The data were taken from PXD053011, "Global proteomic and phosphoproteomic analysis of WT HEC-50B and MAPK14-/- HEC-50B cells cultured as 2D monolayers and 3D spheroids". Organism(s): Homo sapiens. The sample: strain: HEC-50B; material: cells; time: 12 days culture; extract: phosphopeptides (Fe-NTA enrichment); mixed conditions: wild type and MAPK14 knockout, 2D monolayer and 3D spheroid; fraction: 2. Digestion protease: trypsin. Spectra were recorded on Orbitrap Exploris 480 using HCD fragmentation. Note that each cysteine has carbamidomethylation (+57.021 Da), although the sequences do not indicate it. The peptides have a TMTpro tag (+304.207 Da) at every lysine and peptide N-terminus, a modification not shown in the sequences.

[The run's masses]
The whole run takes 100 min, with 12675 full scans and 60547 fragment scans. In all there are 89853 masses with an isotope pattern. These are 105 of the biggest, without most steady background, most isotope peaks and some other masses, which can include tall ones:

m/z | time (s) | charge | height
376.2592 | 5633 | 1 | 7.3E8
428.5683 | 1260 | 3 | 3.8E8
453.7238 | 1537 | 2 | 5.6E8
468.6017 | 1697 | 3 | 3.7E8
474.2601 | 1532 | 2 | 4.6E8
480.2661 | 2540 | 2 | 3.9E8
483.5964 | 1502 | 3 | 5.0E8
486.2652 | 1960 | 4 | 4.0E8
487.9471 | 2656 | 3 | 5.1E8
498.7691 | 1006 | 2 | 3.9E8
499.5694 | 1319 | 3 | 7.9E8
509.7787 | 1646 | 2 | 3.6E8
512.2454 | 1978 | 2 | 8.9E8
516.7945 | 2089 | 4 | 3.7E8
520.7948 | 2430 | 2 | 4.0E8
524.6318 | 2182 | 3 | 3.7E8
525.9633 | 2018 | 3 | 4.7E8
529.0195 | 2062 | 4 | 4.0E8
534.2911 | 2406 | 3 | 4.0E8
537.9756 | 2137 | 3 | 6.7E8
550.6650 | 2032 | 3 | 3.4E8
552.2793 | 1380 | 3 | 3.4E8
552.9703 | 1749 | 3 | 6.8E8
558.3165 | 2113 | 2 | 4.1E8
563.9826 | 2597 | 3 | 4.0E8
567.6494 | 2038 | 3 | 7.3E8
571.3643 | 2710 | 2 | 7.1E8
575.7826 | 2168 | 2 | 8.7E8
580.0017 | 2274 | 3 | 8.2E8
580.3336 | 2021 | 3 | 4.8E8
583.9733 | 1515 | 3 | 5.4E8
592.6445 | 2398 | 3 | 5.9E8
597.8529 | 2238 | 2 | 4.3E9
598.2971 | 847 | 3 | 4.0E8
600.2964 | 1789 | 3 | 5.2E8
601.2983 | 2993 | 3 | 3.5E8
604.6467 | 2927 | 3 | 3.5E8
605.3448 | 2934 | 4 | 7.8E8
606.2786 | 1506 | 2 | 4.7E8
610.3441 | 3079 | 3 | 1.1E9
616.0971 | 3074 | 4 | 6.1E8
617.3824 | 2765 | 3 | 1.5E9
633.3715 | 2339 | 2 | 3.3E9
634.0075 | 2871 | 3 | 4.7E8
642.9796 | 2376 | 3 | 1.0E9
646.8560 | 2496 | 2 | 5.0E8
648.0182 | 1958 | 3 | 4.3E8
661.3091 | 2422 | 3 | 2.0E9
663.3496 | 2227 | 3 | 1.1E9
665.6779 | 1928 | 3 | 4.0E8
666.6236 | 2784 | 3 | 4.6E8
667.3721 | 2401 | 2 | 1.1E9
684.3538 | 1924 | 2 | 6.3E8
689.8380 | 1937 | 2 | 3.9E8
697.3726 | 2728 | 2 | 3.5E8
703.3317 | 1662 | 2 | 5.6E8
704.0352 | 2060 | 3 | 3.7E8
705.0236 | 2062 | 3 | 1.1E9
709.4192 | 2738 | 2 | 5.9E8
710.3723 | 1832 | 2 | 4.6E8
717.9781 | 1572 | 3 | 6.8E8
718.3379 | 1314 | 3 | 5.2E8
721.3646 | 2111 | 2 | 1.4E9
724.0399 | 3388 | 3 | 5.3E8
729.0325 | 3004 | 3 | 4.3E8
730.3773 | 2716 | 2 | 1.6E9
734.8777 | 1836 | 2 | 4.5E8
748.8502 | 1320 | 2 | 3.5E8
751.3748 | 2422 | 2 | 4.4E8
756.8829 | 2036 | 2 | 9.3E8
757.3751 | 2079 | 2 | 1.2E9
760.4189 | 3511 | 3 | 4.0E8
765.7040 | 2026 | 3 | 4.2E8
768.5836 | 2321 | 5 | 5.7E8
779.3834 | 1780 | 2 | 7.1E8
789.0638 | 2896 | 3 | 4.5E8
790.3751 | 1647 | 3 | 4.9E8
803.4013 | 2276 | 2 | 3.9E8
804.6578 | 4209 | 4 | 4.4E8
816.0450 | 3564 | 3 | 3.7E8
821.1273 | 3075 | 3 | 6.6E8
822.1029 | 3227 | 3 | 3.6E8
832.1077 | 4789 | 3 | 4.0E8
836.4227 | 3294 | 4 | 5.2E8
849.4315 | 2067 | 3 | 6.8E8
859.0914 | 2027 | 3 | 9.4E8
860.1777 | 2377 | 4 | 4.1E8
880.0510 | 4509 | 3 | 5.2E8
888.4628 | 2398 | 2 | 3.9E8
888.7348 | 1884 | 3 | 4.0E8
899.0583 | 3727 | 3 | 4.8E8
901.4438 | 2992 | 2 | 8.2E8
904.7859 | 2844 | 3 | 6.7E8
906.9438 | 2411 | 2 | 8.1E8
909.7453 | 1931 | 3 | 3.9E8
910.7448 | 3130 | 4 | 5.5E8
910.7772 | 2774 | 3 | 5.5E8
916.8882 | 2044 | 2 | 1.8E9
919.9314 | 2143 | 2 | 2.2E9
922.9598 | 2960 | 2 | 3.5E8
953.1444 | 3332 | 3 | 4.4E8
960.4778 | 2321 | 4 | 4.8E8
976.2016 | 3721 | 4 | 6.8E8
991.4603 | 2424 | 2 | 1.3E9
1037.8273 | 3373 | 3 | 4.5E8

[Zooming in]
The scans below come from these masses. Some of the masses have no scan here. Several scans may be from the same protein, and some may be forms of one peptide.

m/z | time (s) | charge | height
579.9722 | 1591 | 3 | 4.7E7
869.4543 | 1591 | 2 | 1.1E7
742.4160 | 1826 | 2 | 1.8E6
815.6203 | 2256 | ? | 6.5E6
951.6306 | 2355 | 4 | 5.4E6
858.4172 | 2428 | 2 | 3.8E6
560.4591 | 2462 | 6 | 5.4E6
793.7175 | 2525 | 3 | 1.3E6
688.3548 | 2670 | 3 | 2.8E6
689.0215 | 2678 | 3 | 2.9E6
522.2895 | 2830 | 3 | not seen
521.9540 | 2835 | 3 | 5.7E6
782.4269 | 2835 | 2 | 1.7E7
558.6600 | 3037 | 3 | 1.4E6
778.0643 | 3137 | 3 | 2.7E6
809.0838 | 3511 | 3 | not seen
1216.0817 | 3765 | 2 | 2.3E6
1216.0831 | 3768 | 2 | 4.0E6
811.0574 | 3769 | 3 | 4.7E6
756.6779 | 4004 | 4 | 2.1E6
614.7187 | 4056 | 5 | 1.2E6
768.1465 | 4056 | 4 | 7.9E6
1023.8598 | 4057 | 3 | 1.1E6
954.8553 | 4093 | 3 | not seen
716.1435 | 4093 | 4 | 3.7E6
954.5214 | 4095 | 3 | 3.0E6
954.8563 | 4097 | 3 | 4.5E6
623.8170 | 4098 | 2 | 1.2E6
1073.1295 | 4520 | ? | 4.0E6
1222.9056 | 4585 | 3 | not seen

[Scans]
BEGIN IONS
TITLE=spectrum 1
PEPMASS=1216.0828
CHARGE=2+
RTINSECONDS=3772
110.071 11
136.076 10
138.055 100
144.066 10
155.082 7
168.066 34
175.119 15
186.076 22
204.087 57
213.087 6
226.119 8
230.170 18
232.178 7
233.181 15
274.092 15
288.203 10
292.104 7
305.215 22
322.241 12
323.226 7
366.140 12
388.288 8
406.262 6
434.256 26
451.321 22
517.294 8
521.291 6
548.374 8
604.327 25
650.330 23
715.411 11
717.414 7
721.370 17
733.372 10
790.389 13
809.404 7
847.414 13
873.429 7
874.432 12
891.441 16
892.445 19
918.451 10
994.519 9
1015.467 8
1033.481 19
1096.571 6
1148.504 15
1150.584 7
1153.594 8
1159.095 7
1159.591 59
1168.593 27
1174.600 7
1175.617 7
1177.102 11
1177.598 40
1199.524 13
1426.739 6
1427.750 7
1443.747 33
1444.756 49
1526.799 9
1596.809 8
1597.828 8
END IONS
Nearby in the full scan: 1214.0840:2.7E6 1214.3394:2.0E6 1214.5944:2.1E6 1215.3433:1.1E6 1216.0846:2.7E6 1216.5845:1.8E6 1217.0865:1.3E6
Rank 1: ESEAS(ph)TPTATEVEALGGELR (confidence 50%); alternatively ESEAST(ph)PTATEVEALGGELR (confidence 30%); alternatively ESEASTPTAT(ph)EVEALGGELR (confidence 5%); alternatively ESEASTPT(ph)ATEVEALGGELR (confidence 5%)
These differ only in where the modification sits.
Source protein: FERM domain-containing protein 5 (FRMD5, Q7Z6J6)
Assignments for the leading candidate:
* 175.12 = y(1)
* 288.20 = y(2)
* 305.22 = tag ion
* 406.26 = a(1)
* 434.26 = b(1)
* 521.29 = b(2)
* 650.33 = b(3)
* 715.41 = y(7)
* 721.37 = b(4)
* 790.39 = b(5)-H3PO4
* 891.44 = b(6)-H3PO4

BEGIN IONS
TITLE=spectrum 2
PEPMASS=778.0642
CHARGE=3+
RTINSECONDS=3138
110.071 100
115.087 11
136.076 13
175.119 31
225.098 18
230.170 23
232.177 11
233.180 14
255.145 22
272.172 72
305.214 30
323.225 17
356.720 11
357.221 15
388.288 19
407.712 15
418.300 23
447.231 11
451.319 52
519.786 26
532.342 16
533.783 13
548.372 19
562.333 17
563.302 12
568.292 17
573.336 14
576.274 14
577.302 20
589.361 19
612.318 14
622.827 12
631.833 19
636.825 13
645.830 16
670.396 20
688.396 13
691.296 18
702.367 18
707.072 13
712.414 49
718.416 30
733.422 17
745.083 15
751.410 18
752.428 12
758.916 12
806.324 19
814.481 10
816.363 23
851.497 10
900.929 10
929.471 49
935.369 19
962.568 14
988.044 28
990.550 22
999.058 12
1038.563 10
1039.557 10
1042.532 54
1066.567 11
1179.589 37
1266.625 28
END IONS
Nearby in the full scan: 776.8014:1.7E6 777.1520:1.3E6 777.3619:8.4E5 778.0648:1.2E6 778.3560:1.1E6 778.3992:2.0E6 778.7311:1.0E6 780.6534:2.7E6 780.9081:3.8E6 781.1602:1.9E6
Rank 1: LNGPQDHSHLLY(ph)STIPR (confidence 99%)
Source protein: Catenin delta-1 (CTNND1, O60716)
Assignments:
* 110.07 = imm(H)
* 136.08 = imm(Y)
* 175.12 = y(1)
* 225.10 = internal HS
* 255.15 = y(2)-NH3
* 272.17 = y(2)
* 305.21 = tag ion
* 418.30 = b(1)
* 532.34 = b(2)
* 533.78 = b(7)++
* 568.29 = b(8)-H2O++
* 573.34 = y(5)
* 577.30 = b(8)++
* 589.36 = b(3)
* 636.83 = b(9)-H2O++
* 645.83 = b(9)++
* 702.37 = b(10)++
* 758.92 = b(11)++
* 814.48 = b(5)
* 816.36 = y(6)
* 900.93 = y(15)++
* 1038.56 = a(7)
* 1039.56 = a(7) M+1
* 1042.53 = y(8)
* 1066.57 = b(7)
* 1179.59 = y(9)
* 1266.63 = y(10)

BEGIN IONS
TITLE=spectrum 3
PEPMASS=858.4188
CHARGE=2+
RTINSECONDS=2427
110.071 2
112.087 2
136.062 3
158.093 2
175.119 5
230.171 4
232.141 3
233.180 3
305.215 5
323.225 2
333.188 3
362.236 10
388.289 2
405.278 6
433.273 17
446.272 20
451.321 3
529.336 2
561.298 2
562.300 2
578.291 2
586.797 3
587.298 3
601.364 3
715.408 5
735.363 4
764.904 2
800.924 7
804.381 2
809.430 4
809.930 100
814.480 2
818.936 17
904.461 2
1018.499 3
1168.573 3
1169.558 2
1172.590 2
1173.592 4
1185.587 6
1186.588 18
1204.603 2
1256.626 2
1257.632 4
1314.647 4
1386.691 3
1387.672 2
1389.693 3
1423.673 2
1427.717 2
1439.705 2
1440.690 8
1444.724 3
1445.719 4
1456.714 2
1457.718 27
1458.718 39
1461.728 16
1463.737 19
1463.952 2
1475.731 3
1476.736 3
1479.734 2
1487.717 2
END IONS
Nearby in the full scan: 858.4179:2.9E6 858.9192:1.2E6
Rank 1: GAPANVS(ph)SSDLTGR (confidence 95%)
Source protein: Casein kinase I isoform epsilon (CSNK1E, P49674)
Assignments:
* 112.09 = imm(R-NH3)
* 158.09 = y(1)-NH3
* 175.12 = y(1)
* 232.14 = y(2)
* 305.22 = tag ion
* 333.19 = y(3)
* 362.24 = b(1)
* 405.28 = a(2)
* 433.27 = b(2)
* 446.27 = y(4)
* 561.30 = y(5)
* 601.36 = b(4)
* 715.41 = b(5)
* 735.36 = y(7)
* 804.38 = y(8)-H3PO4
* 809.43 = precursor-H3PO4++
* 814.48 = b(6)
* 1172.59 = b(10)-H3PO4
* 1185.59 = y(12)-H3PO4
* 1256.63 = y(13)-H3PO4

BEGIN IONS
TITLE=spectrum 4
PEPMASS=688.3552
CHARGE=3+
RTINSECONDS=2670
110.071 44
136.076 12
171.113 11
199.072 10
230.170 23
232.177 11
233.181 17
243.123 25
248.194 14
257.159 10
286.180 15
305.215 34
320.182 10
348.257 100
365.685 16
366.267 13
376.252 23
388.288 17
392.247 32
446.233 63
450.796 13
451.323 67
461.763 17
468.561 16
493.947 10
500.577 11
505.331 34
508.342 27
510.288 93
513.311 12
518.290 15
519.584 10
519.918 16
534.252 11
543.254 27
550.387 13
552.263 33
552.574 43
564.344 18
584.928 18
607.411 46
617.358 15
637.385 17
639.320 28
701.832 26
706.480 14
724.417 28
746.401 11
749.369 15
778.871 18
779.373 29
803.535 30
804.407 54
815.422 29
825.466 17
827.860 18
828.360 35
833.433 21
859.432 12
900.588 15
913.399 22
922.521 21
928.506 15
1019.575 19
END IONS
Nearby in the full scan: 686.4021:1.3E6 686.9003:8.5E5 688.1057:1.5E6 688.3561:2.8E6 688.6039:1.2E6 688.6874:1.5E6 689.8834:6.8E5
Rank 1: GSS(ph)VESLPPTSEGK (confidence 65%); alternatively GS(ph)SVESLPPTSEGK (confidence 30%)
These differ only in where the modification sits.
Source protein: Mitogen-activated protein kinase kinase kinase 7 (MAP3K7, O43318)
Assignments for the leading candidate:
* 305.22 = tag ion
* 451.32 = y(1)
* 461.76 = y(6)++
* 508.34 = y(2)
* 510.29 = y(7)++
* 518.29 = b(3)-H3PO4
* 617.36 = b(4)-H3PO4
* 637.39 = y(3)
* 724.42 = y(4)
* 746.40 = b(5)-H3PO4
* 825.47 = y(5)
* 833.43 = b(6)-H3PO4
* 913.40 = b(6)-H2O
* 922.52 = y(6)
* 1019.58 = y(7)

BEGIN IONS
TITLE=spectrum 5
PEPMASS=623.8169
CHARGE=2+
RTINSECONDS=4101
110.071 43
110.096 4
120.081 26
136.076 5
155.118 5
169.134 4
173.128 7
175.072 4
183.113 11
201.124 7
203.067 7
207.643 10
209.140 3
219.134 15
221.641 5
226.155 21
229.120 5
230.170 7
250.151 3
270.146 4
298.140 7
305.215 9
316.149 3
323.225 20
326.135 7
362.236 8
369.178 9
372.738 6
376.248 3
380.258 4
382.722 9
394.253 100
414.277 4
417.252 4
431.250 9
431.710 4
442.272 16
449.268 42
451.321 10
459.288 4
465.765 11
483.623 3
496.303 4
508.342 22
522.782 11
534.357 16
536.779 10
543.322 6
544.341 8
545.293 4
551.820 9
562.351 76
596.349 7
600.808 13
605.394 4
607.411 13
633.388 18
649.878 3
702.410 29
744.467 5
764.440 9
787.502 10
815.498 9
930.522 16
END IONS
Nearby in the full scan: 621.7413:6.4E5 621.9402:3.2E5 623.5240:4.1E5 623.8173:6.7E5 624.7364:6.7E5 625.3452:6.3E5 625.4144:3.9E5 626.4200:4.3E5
Rank 1: GSLAS(ph)LDSL (confidence 99%)
Source protein: Catenin delta-1 (CTNND1, O60716)
Assignments:
* 201.12 = y(2)-H2O
* 219.13 = y(2)
* 305.22 = tag ion
* 316.15 = y(3)-H2O
* 362.24 = b(1)
* 449.27 = b(2)
* 534.36 = a(3)
* 544.34 = b(3)-H2O
* 562.35 = b(3)
* 605.39 = a(4)
* 633.39 = b(4)
* 702.41 = b(5)-H3PO4
* 815.50 = b(6)-H3PO4
* 930.52 = b(7)-H3PO4

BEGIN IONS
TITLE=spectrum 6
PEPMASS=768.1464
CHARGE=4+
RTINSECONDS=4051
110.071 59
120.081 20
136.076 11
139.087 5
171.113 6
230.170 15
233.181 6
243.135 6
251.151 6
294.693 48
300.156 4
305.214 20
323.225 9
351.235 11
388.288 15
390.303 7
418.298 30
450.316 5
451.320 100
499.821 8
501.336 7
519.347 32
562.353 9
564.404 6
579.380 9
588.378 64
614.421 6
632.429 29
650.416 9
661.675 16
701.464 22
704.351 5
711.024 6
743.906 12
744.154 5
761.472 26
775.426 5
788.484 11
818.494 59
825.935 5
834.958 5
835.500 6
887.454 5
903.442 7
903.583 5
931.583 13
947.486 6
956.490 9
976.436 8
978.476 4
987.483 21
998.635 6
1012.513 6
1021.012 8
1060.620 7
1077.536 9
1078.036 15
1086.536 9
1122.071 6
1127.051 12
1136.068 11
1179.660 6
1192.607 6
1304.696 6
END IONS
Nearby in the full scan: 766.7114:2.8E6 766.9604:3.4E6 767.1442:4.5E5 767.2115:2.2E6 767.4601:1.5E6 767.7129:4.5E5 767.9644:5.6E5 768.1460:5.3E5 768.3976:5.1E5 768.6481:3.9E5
Rank 1: LTLEGLEEDDDDRVS(ph)PTVLHK (confidence 99%)
Source protein: Glycerophosphocholine phosphodiesterase GPCPD1 (GPCPD1, Q9NPB8)
Assignments:
* 110.07 = imm(H)
* 171.11 = internal GL
* 243.14 = internal LE
* 251.15 = internal LH
* 294.69 = y(2)++
* 300.16 = internal LEG
* 305.21 = tag ion
* 351.24 = y(3)++
* 390.30 = a(1)
* 418.30 = b(1)
* 451.32 = y(1)
* 499.82 = y(6)++
* 501.34 = b(2)-H2O
* 519.35 = b(2)
* 588.38 = y(2)
* 614.42 = b(3)-H2O
* 632.43 = b(3)
* 701.46 = y(3)
* 761.47 = b(4)
* 818.49 = b(5)
* 825.94 = y(11)++
* 903.44 = b(13)++
* 903.58 = a(6)
* 931.58 = b(6)
* 956.49 = y(14)-H3PO4++
* 987.48 = b(15)-H3PO4++
* 998.64 = y(6)
* 1021.01 = y(15)-H3PO4++
* 1060.62 = b(7)
* 1086.54 = b(17)-H3PO4++
* 1136.07 = b(18)-H3PO4++
* 1192.61 = b(19)-H3PO4++
* 1304.70 = b(9)

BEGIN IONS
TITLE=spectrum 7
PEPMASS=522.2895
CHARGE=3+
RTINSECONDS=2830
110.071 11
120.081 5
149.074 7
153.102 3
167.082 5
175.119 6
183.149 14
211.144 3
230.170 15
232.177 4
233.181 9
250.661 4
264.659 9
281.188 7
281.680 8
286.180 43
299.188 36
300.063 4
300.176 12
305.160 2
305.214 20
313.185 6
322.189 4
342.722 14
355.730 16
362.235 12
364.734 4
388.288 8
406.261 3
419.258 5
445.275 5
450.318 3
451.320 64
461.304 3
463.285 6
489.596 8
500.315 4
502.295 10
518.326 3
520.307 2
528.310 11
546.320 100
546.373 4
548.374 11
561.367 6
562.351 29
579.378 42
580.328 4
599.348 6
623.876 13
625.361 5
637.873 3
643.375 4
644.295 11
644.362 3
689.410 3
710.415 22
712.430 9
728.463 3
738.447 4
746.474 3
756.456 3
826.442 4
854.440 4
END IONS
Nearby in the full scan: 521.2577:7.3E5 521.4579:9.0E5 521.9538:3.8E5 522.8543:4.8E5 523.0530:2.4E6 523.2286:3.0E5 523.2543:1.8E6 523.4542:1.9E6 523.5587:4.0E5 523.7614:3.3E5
Rank 1: GTT(ph)PLMQK picked at isotope +1 (confidence 95%)
Source protein: a variant or close relative of Catenin delta-1 (CTNND1, O60716)
Assignments:
* 183.15 = internal PL-CO
* 211.14 = internal PL
* 281.68 = y(2)-NH3++
* 305.21 = tag ion
* 362.24 = b(1)
* 445.28 = b(2)-H2O
* 451.32 = y(1)
* 463.29 = b(2)
* 502.30 = y(6)-H3PO4++
* 546.32 = b(3)-H3PO4
* 561.37 = y(2)-H2O
* 562.35 = y(2)-NH3
* 579.38 = y(2)
* 643.38 = b(4)-H3PO4
* 644.30 = b(3)
* 710.42 = y(3)
* 756.46 = b(5)-H3PO4
* 826.44 = a(5)
* 854.44 = b(5)

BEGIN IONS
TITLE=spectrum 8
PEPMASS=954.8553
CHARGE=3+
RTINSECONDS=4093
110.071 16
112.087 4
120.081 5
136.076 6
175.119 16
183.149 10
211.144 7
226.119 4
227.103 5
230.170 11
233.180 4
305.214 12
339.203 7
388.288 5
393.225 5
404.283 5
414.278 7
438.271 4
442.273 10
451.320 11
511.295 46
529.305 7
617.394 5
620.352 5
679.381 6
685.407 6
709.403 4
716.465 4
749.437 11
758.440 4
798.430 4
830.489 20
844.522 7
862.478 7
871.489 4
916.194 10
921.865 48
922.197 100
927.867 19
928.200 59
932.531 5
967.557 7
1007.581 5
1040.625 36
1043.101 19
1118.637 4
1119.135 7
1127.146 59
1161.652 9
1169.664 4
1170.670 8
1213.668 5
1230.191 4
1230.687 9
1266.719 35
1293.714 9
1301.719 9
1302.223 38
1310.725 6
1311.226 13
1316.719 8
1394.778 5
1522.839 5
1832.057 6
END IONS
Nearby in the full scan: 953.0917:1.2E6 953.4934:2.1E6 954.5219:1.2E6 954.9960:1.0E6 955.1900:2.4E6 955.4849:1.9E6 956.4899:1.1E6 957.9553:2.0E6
Rank 1: HS(ph)PAPRPLVQQPEPLPIQVAFR picked at isotope +1 (confidence 99%)
Source protein: Rho family-interacting cell polarization regulator 1 (RIPOR1, Q6ZS17)
Assignments:
* 110.07 = imm(H)
* 112.09 = imm(R-NH3)
* 120.08 = imm(F)
* 175.12 = y(1)
* 183.15 = internal PL-CO
* 211.14 = internal PL
* 226.12 = internal QP
* 227.10 = internal PE
* 305.21 = tag ion
* 339.20 = internal PIQ
* 393.23 = y(3)
* 414.28 = a(1)
* 438.27 = internal PLVQ
* 442.27 = b(1)
* 511.30 = b(2)-H3PO4
* 620.35 = y(5)
* 679.38 = b(4)-H3PO4
* 685.41 = b(10)-H3PO4++
* 749.44 = b(11)-H3PO4++
* 798.43 = b(11)++
* 830.49 = y(7)
* 862.48 = b(13)-H3PO4++
* 921.87 = precursor-H3PO4+++
* 922.20 = precursor-H3PO4+++ M+1
* 932.53 = b(6)-H3PO4
* 967.56 = b(15)-H3PO4++
* 1040.63 = y(9)
* 1043.10 = y(18)++
* 1118.64 = y(20)-NH3++
* 1119.14 = y(20)-NH3++ M+1
* 1127.15 = y(20)++
* 1161.65 = y(21)-H3PO4++
* 1169.66 = y(10)
* 1170.67 = y(10) M+1
* 1266.72 = y(11)
* 1394.78 = y(12)
* 1522.84 = y(13)
* 1832.06 = y(16)

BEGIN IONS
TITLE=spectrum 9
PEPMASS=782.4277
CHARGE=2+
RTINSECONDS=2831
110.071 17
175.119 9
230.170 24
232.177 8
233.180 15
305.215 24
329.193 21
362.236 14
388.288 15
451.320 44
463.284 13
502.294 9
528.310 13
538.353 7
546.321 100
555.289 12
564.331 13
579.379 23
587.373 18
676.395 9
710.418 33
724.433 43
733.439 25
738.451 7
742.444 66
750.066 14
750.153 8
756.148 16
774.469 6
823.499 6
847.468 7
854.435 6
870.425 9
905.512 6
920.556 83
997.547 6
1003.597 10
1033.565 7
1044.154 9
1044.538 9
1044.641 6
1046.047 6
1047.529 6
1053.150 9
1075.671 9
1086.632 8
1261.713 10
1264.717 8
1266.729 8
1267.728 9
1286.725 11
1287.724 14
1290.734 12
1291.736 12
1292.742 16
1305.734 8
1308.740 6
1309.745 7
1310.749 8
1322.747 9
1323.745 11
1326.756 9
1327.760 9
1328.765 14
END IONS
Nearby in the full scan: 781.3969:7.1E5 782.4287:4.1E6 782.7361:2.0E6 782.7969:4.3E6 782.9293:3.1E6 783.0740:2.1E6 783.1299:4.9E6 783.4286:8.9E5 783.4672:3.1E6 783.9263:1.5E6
Rank 1: GTT(ph)PLMQK (confidence 99%)
Source protein: a variant or close relative of Catenin delta-1 (CTNND1, O60716)
Assignments:
* 305.22 = tag ion
* 362.24 = b(1)
* 451.32 = y(1)
* 463.28 = b(2)
* 546.32 = b(3)-H3PO4
* 579.38 = y(2)
* 710.42 = y(3)
* 733.44 = precursor-H3PO4++
* 823.50 = y(4)
* 854.44 = b(5)
* 920.56 = y(5)
* 1003.60 = y(6)-H3PO4

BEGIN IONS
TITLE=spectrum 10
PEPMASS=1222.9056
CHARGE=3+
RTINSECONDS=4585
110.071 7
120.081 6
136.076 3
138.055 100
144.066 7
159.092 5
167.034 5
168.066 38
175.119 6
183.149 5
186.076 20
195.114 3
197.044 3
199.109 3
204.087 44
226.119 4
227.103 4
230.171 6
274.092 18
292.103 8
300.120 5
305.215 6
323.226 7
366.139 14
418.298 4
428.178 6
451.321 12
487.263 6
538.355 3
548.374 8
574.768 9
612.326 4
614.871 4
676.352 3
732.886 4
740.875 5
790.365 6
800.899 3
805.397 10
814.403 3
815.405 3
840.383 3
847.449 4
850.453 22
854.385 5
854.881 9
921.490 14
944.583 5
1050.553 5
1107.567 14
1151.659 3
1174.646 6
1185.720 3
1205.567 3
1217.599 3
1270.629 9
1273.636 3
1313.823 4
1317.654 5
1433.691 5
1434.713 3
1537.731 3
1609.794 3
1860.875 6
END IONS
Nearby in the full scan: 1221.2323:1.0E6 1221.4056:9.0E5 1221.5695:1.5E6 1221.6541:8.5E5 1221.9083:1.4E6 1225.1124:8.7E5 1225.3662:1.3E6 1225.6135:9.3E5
Rank 1: LRS(ph)YEDMIGEEVPSDQYYWAPLAQHER (confidence 90%)
Source protein: Catenin delta-1 (CTNND1, O60716)
Assignments:
* 110.07 = imm(H)
* 136.08 = imm(Y)
* 159.09 = imm(W)
* 175.12 = y(1)
* 300.12 = internal PSD
* 305.22 = tag ion
* 418.30 = b(1)
* 428.18 = internal PSDQ
* 574.77 = b(6)++
* 676.35 = b(9)-H3PO4++
* 740.88 = b(10)-H3PO4++
* 805.40 = b(11)-H3PO4++
* 850.45 = y(7)
* 854.39 = b(11)++
* 854.88 = b(11)++ M+1
* 921.49 = y(8)
* 1050.55 = b(6)-H3PO4
* 1107.57 = y(9)
* 1270.63 = y(10)
* 1433.69 = y(11)
* 1609.79 = b(11)-H3PO4
* 1860.88 = y(15)

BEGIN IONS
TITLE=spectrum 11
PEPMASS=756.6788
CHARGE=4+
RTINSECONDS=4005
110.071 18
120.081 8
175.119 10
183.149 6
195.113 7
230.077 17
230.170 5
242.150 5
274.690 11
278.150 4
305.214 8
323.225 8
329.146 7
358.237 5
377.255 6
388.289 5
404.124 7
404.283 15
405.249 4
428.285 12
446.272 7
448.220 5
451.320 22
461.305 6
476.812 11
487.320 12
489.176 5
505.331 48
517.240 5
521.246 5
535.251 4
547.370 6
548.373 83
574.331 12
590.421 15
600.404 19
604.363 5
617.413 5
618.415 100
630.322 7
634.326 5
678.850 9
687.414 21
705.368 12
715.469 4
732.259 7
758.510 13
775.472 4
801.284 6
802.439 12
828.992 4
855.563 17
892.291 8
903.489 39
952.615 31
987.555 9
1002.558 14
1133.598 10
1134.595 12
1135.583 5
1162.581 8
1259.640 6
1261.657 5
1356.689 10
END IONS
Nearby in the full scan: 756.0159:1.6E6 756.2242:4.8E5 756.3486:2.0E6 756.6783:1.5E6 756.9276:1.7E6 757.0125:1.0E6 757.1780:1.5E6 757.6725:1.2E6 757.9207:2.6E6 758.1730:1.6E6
Rank 1: VTIPPPSSSVAISNHVT(ph)PPPIPK (confidence 45%); alternatively VTIPPPSSSVAIS(ph)NHVTPPPIPK (confidence 25%); alternatively VTIPPPS(ph)SSVAISNHVTPPPIPK (confidence 5%); alternatively VTIPPPSS(ph)SVAISNHVTPPPIPK (confidence 5%); alternatively other (confidence 20%)
These differ only in where the modification sits.
Source protein: Adaptin ear-binding coat-associated protein 1 (NECAP1, Q8NC96)
Assignments for the leading candidate:
* 110.07 = imm(H)
* 195.11 = internal PP
* 274.69 = y(2)++
* 305.21 = tag ion
* 404.28 = b(1)
* 405.25 = internal IPPP
* 428.29 = y(5)++
* 451.32 = y(1)
* 476.81 = y(6)++
* 487.32 = b(2)-H2O
* 505.33 = b(2)
* 548.37 = y(2)
* 590.42 = a(3)
* 600.40 = b(3)-H2O
* 618.42 = b(3)
* 715.47 = b(4)
* 758.51 = y(4)
* 828.99 = y(13)-H3PO4++
* 855.56 = y(5)
* 952.62 = y(6)
* 987.56 = b(17)-H3PO4++
* 1133.60 = b(19)++

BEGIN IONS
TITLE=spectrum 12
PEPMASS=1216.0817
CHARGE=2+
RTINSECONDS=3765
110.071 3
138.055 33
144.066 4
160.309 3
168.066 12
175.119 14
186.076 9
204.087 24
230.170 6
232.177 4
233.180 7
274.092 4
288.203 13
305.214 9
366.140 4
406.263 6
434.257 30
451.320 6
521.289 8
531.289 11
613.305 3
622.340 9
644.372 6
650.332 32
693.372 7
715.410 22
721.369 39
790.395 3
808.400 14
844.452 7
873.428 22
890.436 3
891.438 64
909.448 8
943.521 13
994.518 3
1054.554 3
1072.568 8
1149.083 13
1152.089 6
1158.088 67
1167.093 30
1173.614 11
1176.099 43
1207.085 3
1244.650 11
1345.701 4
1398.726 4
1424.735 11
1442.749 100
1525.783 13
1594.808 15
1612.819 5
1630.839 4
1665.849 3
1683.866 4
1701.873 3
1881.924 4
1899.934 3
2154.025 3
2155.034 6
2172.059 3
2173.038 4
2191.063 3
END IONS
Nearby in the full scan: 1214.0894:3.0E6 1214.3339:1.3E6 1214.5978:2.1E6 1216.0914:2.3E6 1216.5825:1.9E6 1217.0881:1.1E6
Rank 1: ESEAST(ph)PTATEVEALGGELR (confidence 98%)
Source protein: FERM domain-containing protein 5 (FRMD5, Q7Z6J6)
Assignments:
* 175.12 = y(1)
* 288.20 = y(2)
* 305.21 = tag ion
* 406.26 = a(1)
* 434.26 = b(1)
* 521.29 = b(2)
* 531.29 = y(5)
* 622.34 = a(3)
* 644.37 = y(6)
* 650.33 = b(3)
* 693.37 = a(4)
* 715.41 = y(7)
* 721.37 = b(4)
* 790.40 = b(5)-H2O
* 808.40 = b(5)
* 844.45 = y(8)
* 891.44 = b(6)-H3PO4
* 943.52 = y(9)
* 1054.55 = y(10)-H2O
* 1072.57 = y(10)
* 1167.09 = precursor-H3PO4++
* 1173.61 = y(11)
* 1207.09 = precursor-H2O++
* 1244.65 = y(12)
* 1345.70 = y(13)
* 1424.74 = y(14)-H2O
* 1442.75 = y(14)
* 1525.78 = y(15)-H3PO4
* 1612.82 = y(16)-H3PO4
* 1683.87 = y(17)-H3PO4
* 1899.93 = y(19)-H3PO4

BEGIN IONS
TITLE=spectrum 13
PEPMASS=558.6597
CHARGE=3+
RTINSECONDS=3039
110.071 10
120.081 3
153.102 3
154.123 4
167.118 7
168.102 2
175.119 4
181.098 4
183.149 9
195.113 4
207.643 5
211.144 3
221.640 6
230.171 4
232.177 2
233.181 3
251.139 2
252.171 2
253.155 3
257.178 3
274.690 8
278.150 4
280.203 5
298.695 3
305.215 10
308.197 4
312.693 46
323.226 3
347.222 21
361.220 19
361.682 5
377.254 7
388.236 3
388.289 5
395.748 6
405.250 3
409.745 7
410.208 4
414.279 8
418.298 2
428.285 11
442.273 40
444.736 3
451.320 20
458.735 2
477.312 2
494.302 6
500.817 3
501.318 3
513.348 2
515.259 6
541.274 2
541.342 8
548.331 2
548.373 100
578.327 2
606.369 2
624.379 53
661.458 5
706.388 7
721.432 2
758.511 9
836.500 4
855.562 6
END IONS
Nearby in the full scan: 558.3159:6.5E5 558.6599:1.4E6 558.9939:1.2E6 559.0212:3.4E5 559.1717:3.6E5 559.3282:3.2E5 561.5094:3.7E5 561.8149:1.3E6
Rank 1: HVT(ph)PPPIPK (confidence 99%)
Source protein: Adaptin ear-binding coat-associated protein 1 (NECAP1, Q8NC96)
Assignments:
* 110.07 = imm(H)
* 167.12 = internal PP-CO
* 183.15 = internal PI-CO
* 195.11 = internal PP
* 211.14 = internal PI
* 221.64 = b(1)++
* 274.69 = y(2)++
* 305.22 = tag ion
* 308.20 = internal PPI
* 312.69 = b(3)-H3PO4++
* 361.22 = b(4)-H3PO4++
* 361.68 = b(3)++
* 405.25 = internal PPPI
* 409.75 = b(5)-H3PO4++
* 410.21 = b(4)++
* 414.28 = a(1)
* 428.29 = y(5)++
* 442.27 = b(1)
* 451.32 = y(1)
* 458.74 = b(5)++
* 513.35 = a(2)
* 541.34 = b(2)
* 548.37 = y(2)
* 624.38 = b(3)-H3PO4
* 661.46 = y(3)
* 721.43 = b(4)-H3PO4
* 758.51 = y(4)
* 855.56 = y(5)

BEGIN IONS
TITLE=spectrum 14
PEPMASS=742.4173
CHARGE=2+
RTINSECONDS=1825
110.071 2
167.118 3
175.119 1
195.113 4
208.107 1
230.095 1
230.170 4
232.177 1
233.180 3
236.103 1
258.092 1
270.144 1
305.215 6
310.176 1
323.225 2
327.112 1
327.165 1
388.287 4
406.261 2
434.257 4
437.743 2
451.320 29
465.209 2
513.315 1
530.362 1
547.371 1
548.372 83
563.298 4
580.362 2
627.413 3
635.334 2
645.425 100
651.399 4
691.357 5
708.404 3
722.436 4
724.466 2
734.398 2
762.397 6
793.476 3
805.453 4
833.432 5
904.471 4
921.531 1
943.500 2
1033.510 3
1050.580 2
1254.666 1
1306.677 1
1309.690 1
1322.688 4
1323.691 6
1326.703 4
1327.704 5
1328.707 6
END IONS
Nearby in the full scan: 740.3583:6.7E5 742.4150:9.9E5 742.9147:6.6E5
Rank 1: EEQAAAEK (confidence 99%)
Source protein: Small ribosomal subunit protein uS2B (RPSA2, A0A8I5KQE6) (or a close relative)
Assignments:
* 305.22 = tag ion
* 406.26 = a(1)
* 434.26 = b(1)
* 451.32 = y(1)
* 563.30 = b(2)
* 580.36 = y(2)
* 651.40 = y(3)
* 691.36 = b(3)
* 722.44 = y(4)
* 734.40 = a(4)
* 762.40 = b(4)
* 793.48 = y(5)
* 833.43 = b(5)
* 904.47 = b(6)
* 921.53 = y(6)
* 1033.51 = b(7)
* 1050.58 = y(7)

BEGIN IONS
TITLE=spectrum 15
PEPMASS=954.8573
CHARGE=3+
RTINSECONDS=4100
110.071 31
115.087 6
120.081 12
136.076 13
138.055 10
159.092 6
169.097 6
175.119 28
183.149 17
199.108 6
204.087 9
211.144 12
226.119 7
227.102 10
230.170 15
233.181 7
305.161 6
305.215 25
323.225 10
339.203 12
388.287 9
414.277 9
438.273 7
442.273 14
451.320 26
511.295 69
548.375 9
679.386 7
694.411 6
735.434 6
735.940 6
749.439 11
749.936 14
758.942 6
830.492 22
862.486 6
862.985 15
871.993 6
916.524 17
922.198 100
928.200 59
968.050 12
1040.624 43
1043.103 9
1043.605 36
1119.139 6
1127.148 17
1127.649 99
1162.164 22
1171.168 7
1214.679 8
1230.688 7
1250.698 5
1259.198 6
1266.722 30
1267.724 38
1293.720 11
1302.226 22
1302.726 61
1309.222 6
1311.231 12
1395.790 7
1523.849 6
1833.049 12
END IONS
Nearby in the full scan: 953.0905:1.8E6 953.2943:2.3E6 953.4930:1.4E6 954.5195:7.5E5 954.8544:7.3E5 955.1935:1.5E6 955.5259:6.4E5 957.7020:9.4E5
Rank 1: HS(ph)PAPRPLVQQPEPLPIQVAFR picked at isotope +1 (confidence 90%)
Source protein: Rho family-interacting cell polarization regulator 1 (RIPOR1, Q6ZS17)
Assignments:
* 110.07 = imm(H)
* 120.08 = imm(F)
* 175.12 = y(1)
* 305.16 = y(2)-NH3
* 305.22 = tag ion
* 339.20 = internal PIQ
* 414.28 = a(1)
* 438.27 = internal PLVQ
* 442.27 = b(1)
* 511.30 = b(2)-H3PO4
* 679.39 = b(4)-H3PO4
* 749.44 = b(11)-H3PO4++
* 749.94 = b(11)-H3PO4++ M+1
* 830.49 = y(7)
* 862.49 = b(13)-H3PO4++
* 862.99 = b(13)-H3PO4++ M+1
* 916.52 = y(16)++
* 1040.62 = y(9)
* 1043.10 = y(18)++
* 1043.61 = y(18)++ M+1
* 1127.15 = y(20)++
* 1127.65 = y(20)++ M+1
* 1266.72 = y(11)
* 1267.72 = y(11) M+1

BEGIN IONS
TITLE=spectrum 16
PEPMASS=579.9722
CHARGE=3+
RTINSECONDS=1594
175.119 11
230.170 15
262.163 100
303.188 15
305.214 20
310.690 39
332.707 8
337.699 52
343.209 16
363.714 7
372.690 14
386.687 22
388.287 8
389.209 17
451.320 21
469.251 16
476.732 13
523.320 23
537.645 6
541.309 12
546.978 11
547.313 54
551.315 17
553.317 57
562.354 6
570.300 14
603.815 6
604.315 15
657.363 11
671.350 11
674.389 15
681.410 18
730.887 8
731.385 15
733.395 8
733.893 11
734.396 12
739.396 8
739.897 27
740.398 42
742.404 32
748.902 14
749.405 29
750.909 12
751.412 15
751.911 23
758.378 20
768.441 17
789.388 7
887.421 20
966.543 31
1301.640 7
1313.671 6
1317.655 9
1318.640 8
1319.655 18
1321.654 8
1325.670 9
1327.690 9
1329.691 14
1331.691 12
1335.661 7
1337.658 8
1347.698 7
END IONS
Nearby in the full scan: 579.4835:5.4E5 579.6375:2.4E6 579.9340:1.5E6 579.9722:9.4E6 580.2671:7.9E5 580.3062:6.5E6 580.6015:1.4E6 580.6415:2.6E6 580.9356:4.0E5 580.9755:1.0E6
Rank 1: SGRS(ph)PTSTEK (confidence 99%)
Source protein: Pleckstrin homology domain-containing family G member 3 (PLEKHG3, A1L390)
Assignments:
* 303.19 = b(3)++
* 305.21 = tag ion
* 337.70 = b(4)-H3PO4++
* 386.69 = b(4)++
* 451.32 = y(1)
* 476.73 = b(6)-H2O++
* 547.31 = precursor-H3PO4+++
* 562.35 = y(2)-H2O
* 674.39 = b(4)-H3PO4
* 681.41 = y(3)
* 751.41 = y(4)-NH3
* 768.44 = y(4)
* 966.54 = y(6)

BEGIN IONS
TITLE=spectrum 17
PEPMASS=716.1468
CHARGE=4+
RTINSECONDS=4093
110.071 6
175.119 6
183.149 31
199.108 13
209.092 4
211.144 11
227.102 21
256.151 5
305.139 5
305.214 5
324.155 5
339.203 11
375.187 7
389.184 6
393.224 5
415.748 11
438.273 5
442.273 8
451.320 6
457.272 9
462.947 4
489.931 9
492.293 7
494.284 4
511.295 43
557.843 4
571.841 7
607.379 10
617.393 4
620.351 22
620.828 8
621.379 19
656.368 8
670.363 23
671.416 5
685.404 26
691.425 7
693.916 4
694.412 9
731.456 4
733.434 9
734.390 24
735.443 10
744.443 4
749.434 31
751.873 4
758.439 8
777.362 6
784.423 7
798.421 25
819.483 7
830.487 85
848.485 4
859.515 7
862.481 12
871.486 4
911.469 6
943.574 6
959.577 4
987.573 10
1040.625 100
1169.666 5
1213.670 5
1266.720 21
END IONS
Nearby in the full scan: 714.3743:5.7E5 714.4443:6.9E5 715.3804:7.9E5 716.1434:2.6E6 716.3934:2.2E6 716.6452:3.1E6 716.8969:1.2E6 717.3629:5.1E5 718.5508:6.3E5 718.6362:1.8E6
Rank 1: HS(ph)PAPRPLVQQPEPLPIQVAFR (confidence 99%)
Source protein: Rho family-interacting cell polarization regulator 1 (RIPOR1, Q6ZS17)
Assignments:
* 110.07 = imm(H)
* 175.12 = y(1)
* 183.15 = internal PL-CO
* 199.11 = internal PE-CO
* 209.09 = internal PE-H2O
* 211.14 = internal PL
* 227.10 = internal PE
* 256.15 = b(2)-H3PO4++
* 305.14 = b(2)++
* 305.21 = tag ion
* 324.16 = internal PEP
* 339.20 = internal PIQ
* 389.18 = b(4)++
* 393.22 = y(3)
* 415.75 = y(7)++
* 438.27 = internal PLVQ
* 442.27 = b(1)
* 489.93 = b(10)+++
* 492.29 = y(4)
* 511.30 = b(2)-H3PO4
* 571.84 = b(8)-H3PO4++
* 620.35 = y(5)
* 620.83 = b(8)++
* 621.38 = b(9)-H3PO4++
* 670.36 = b(9)++
* 685.40 = b(10)-H3PO4++
* 691.43 = internal PRPLVQ
* 733.43 = y(6)
* 734.39 = b(10)++
* 749.43 = b(11)-H3PO4++
* 777.36 = b(4)
* 798.42 = b(11)++
* 830.49 = y(7)
* 862.48 = b(13)-H3PO4++
* 911.47 = b(13)++
* 943.57 = y(8)
* 1040.63 = y(9)
* 1169.67 = y(10)
* 1266.72 = y(11)

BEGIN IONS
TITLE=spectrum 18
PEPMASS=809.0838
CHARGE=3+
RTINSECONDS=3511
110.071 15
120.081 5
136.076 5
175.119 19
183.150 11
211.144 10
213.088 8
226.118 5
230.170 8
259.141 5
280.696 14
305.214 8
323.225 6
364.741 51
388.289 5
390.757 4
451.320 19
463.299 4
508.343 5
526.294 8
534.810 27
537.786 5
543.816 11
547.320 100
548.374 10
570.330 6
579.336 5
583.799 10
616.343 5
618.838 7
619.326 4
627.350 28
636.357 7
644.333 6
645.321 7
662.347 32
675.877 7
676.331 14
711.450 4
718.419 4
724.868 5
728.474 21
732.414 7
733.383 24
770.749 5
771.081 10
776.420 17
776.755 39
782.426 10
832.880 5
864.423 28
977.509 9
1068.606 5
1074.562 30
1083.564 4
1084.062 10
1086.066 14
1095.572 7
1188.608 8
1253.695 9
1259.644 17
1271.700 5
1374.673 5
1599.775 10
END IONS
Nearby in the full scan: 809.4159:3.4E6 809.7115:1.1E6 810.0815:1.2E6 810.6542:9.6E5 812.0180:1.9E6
Rank 1: VRVS(ph)PQDANPLMANGTLTR picked at isotope +1 (confidence 60%); alternatively other (confidence 40%)
Source protein: Catenin delta-1 (CTNND1, O60716), if the peptide is right
Assignments:
* 175.12 = y(1)
* 183.15 = internal PL-CO
* 211.14 = internal PL
* 226.12 = internal PQ
* 259.14 = y(2)-NH3
* 280.70 = b(2)++
* 305.21 = tag ion
* 364.74 = b(4)-H3PO4++
* 526.29 = b(6)++
* 534.81 = b(7)-H3PO4++
* 547.32 = y(5)
* 570.33 = b(8)-H3PO4++
* 583.80 = b(7)++
* 619.33 = b(8)++
* 627.35 = b(9)-H3PO4++
* 644.33 = y(6)-NH3
* 675.88 = b(10)-H3PO4++
* 676.33 = b(9)++
* 724.87 = b(10)++
* 728.47 = b(4)-H3PO4
* 732.41 = y(7)
* 1068.61 = b(7)-H3PO4
* 1253.70 = b(9)-H3PO4

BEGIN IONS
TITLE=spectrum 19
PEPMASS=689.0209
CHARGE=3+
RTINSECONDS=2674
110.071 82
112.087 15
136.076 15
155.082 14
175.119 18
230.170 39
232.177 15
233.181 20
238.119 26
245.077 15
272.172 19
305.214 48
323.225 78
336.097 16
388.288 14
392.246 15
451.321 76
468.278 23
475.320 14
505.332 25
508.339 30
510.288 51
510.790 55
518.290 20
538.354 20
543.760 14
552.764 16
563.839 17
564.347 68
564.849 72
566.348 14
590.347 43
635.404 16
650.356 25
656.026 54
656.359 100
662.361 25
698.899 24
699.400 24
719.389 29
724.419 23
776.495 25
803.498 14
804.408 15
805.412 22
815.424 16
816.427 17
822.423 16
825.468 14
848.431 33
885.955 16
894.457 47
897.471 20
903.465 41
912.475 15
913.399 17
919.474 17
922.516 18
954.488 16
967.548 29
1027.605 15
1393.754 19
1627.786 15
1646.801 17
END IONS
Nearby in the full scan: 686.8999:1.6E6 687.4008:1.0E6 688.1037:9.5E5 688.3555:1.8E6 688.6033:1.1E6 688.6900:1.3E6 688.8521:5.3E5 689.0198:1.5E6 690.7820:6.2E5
Rank 1: GSS(ph)VESLPPTSEGK picked at isotope +2 (confidence 50%); alternatively GS(ph)SVESLPPTSEGK picked at isotope +2 (confidence 25%); alternatively other (confidence 25%)
These differ only in where the modification sits.
Source protein: Mitogen-activated protein kinase kinase kinase 7 (MAP3K7, O43318), if the peptide is right
Assignments for the leading candidate:
* 305.21 = tag ion
* 451.32 = y(1)
* 508.34 = y(2)
* 510.29 = y(7)++
* 510.79 = y(7)++ M+1
* 518.29 = b(3)-H3PO4
* 724.42 = y(4)
* 825.47 = y(5)
* 913.40 = b(6)-H2O
* 922.52 = y(6)

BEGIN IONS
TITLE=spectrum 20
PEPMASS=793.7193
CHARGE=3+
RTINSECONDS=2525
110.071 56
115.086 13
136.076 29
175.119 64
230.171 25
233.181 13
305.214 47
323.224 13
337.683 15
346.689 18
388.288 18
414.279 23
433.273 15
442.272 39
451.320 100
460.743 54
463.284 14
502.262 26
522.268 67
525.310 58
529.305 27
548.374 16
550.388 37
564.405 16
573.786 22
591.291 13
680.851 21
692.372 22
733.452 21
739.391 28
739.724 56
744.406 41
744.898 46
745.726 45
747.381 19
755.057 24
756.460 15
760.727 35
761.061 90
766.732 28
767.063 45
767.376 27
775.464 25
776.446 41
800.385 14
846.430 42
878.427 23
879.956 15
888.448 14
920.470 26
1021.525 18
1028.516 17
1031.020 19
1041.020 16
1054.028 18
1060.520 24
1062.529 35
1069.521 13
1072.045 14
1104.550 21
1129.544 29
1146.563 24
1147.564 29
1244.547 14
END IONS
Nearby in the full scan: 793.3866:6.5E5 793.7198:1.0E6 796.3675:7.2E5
Rank 1: HSYIDTIPQSSRS(ph)PSYR picked at isotope +1 (confidence 75%); alternatively other (confidence 25%)
Source protein: Cyclin-dependent kinase-like 5 (CDKL5, O76039), if the peptide is right
Assignments:
* 110.07 = imm(H)
* 136.08 = imm(Y)
* 175.12 = y(1)
* 305.21 = tag ion
* 337.68 = b(3)-H2O++
* 346.69 = b(3)++
* 414.28 = a(1)
* 442.27 = b(1)
* 460.74 = b(5)++
* 502.26 = b(6)-H2O++
* 522.27 = y(4)
* 529.31 = b(2)
* 573.79 = y(10)-H3PO4++
* 591.29 = y(5)-H3PO4
* 680.85 = y(12)-H3PO4++
* 692.37 = b(3)
* 747.38 = y(6)-H3PO4
* 760.73 = precursor-H3PO4+++
* 761.06 = precursor-H3PO4+++ M+1
* 879.96 = b(13)-H3PO4++
* 920.47 = b(5)
* 1021.53 = b(6)
* 1146.56 = y(10)-H3PO4
* 1147.56 = y(10)-H3PO4 M+1
* 1244.55 = y(10)

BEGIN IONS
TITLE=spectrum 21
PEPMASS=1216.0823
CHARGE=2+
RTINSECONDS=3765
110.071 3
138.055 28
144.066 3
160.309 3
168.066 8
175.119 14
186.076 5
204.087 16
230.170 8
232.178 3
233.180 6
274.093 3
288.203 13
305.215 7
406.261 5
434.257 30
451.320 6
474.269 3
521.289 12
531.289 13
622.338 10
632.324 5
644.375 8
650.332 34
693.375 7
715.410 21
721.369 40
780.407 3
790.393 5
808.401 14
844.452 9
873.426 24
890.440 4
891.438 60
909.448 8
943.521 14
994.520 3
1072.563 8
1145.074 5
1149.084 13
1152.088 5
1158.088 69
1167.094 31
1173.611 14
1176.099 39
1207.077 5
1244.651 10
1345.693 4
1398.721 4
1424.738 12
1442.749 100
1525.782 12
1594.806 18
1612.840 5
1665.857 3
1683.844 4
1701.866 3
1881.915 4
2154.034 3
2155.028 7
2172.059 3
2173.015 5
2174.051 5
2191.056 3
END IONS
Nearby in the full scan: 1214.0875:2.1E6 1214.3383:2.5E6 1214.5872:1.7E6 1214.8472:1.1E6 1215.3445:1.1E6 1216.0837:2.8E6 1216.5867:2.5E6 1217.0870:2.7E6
The same precursor as scan 12 and at about the same time. Shared peaks include scan 12's y(7), y(8), y(9), y(10), y(11), y(12), y(13) and y(14).
Rank 1: ESEAST(ph)PTATEVEALGGELR (confidence 98%)
Source protein: FERM domain-containing protein 5 (FRMD5, Q7Z6J6)
Assignments:
* 175.12 = y(1)
* 288.20 = y(2)
* 305.22 = tag ion
* 406.26 = a(1)
* 434.26 = b(1)
* 474.27 = y(4)
* 521.29 = b(2)
* 531.29 = y(5)
* 622.34 = a(3)
* 632.32 = b(3)-H2O
* 644.38 = y(6)
* 650.33 = b(3)
* 693.38 = a(4)
* 715.41 = y(7)
* 721.37 = b(4)
* 780.41 = a(5)
* 790.39 = b(5)-H2O
* 808.40 = b(5)
* 844.45 = y(8)
* 891.44 = b(6)-H3PO4
* 943.52 = y(9)
* 1072.56 = y(10)
* 1167.09 = precursor-H3PO4++
* 1173.61 = y(11)
* 1207.08 = precursor-H2O++
* 1244.65 = y(12)
* 1345.69 = y(13)
* 1424.74 = y(14)-H2O
* 1442.75 = y(14)
* 1525.78 = y(15)-H3PO4
* 1683.84 = y(17)-H3PO4

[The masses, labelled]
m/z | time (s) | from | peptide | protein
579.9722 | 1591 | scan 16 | SGRS(ph)PTSTEK | PLEKHG3
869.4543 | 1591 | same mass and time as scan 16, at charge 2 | SGRS(ph)PTSTEK | PLEKHG3
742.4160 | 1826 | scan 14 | EEQAAAEK | RPSA2 (or a close relative)
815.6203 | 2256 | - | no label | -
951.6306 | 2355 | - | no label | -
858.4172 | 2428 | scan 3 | GAPANVS(ph)SSDLTGR | CSNK1E
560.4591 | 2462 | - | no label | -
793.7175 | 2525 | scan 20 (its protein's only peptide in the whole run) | HSYIDTIPQSSRS(ph)PSYR picked at isotope +1 (uncertain) | CDKL5, if the peptide is right (rests on one peptide)
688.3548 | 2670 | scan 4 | GSS(ph)VESLPPTSEGK (site uncertain) | MAP3K7
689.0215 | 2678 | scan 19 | GSS(ph)VESLPPTSEGK picked at isotope +2 (uncertain) | MAP3K7, if the peptide is right
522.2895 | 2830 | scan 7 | GTT(ph)PLMQK picked at isotope +1 | a variant or close relative of CTNND1
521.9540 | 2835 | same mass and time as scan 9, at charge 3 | GTT(ph)PLMQK | a variant or close relative of CTNND1
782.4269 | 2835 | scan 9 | GTT(ph)PLMQK | a variant or close relative of CTNND1
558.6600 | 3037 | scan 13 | HVT(ph)PPPIPK | NECAP1
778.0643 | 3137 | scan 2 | LNGPQDHSHLLY(ph)STIPR | CTNND1
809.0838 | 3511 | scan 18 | VRVS(ph)PQDANPLMANGTLTR picked at isotope +1 (uncertain) | CTNND1, if the peptide is right
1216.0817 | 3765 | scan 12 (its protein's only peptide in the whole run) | ESEAST(ph)PTATEVEALGGELR | FRMD5 (rests on one peptide)
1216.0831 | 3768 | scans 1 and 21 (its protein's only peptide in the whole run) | ESEAST(ph)PTATEVEALGGELR | FRMD5 (rests on one peptide)
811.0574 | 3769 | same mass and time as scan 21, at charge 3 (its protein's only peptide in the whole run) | ESEAST(ph)PTATEVEALGGELR | FRMD5 (rests on one peptide)
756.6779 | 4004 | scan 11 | VTIPPPSSSVAISNHVT(ph)PPPIPK (site uncertain) | NECAP1
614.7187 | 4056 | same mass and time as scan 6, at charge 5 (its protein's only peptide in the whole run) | LTLEGLEEDDDDRVS(ph)PTVLHK | GPCPD1 (rests on one peptide)
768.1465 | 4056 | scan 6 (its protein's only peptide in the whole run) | LTLEGLEEDDDDRVS(ph)PTVLHK | GPCPD1 (rests on one peptide)
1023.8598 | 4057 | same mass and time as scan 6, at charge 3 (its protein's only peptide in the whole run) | LTLEGLEEDDDDRVS(ph)PTVLHK | GPCPD1 (rests on one peptide)
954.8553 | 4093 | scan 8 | HS(ph)PAPRPLVQQPEPLPIQVAFR picked at isotope +1 | RIPOR1
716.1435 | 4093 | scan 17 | HS(ph)PAPRPLVQQPEPLPIQVAFR | RIPOR1
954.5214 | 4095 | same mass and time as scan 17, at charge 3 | HS(ph)PAPRPLVQQPEPLPIQVAFR | RIPOR1
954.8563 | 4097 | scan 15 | HS(ph)PAPRPLVQQPEPLPIQVAFR picked at isotope +1 | RIPOR1
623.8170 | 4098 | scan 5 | GSLAS(ph)LDSL | CTNND1
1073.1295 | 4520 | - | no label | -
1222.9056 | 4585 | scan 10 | LRS(ph)YEDMIGEEVPSDQYYWAPLAQHER | CTNND1

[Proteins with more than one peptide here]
- Scans 2, 5, 7, 9 and 10: 4 peptides of Catenin delta-1 (CTNND1, O60716) or of its close relatives. Scan 18 may belong here too.
- Scans 11 and 13: 2 peptides of Adaptin ear-binding coat-associated protein 1 (NECAP1, Q8NC96). These scans cover residues 195-217 of its 275 residues.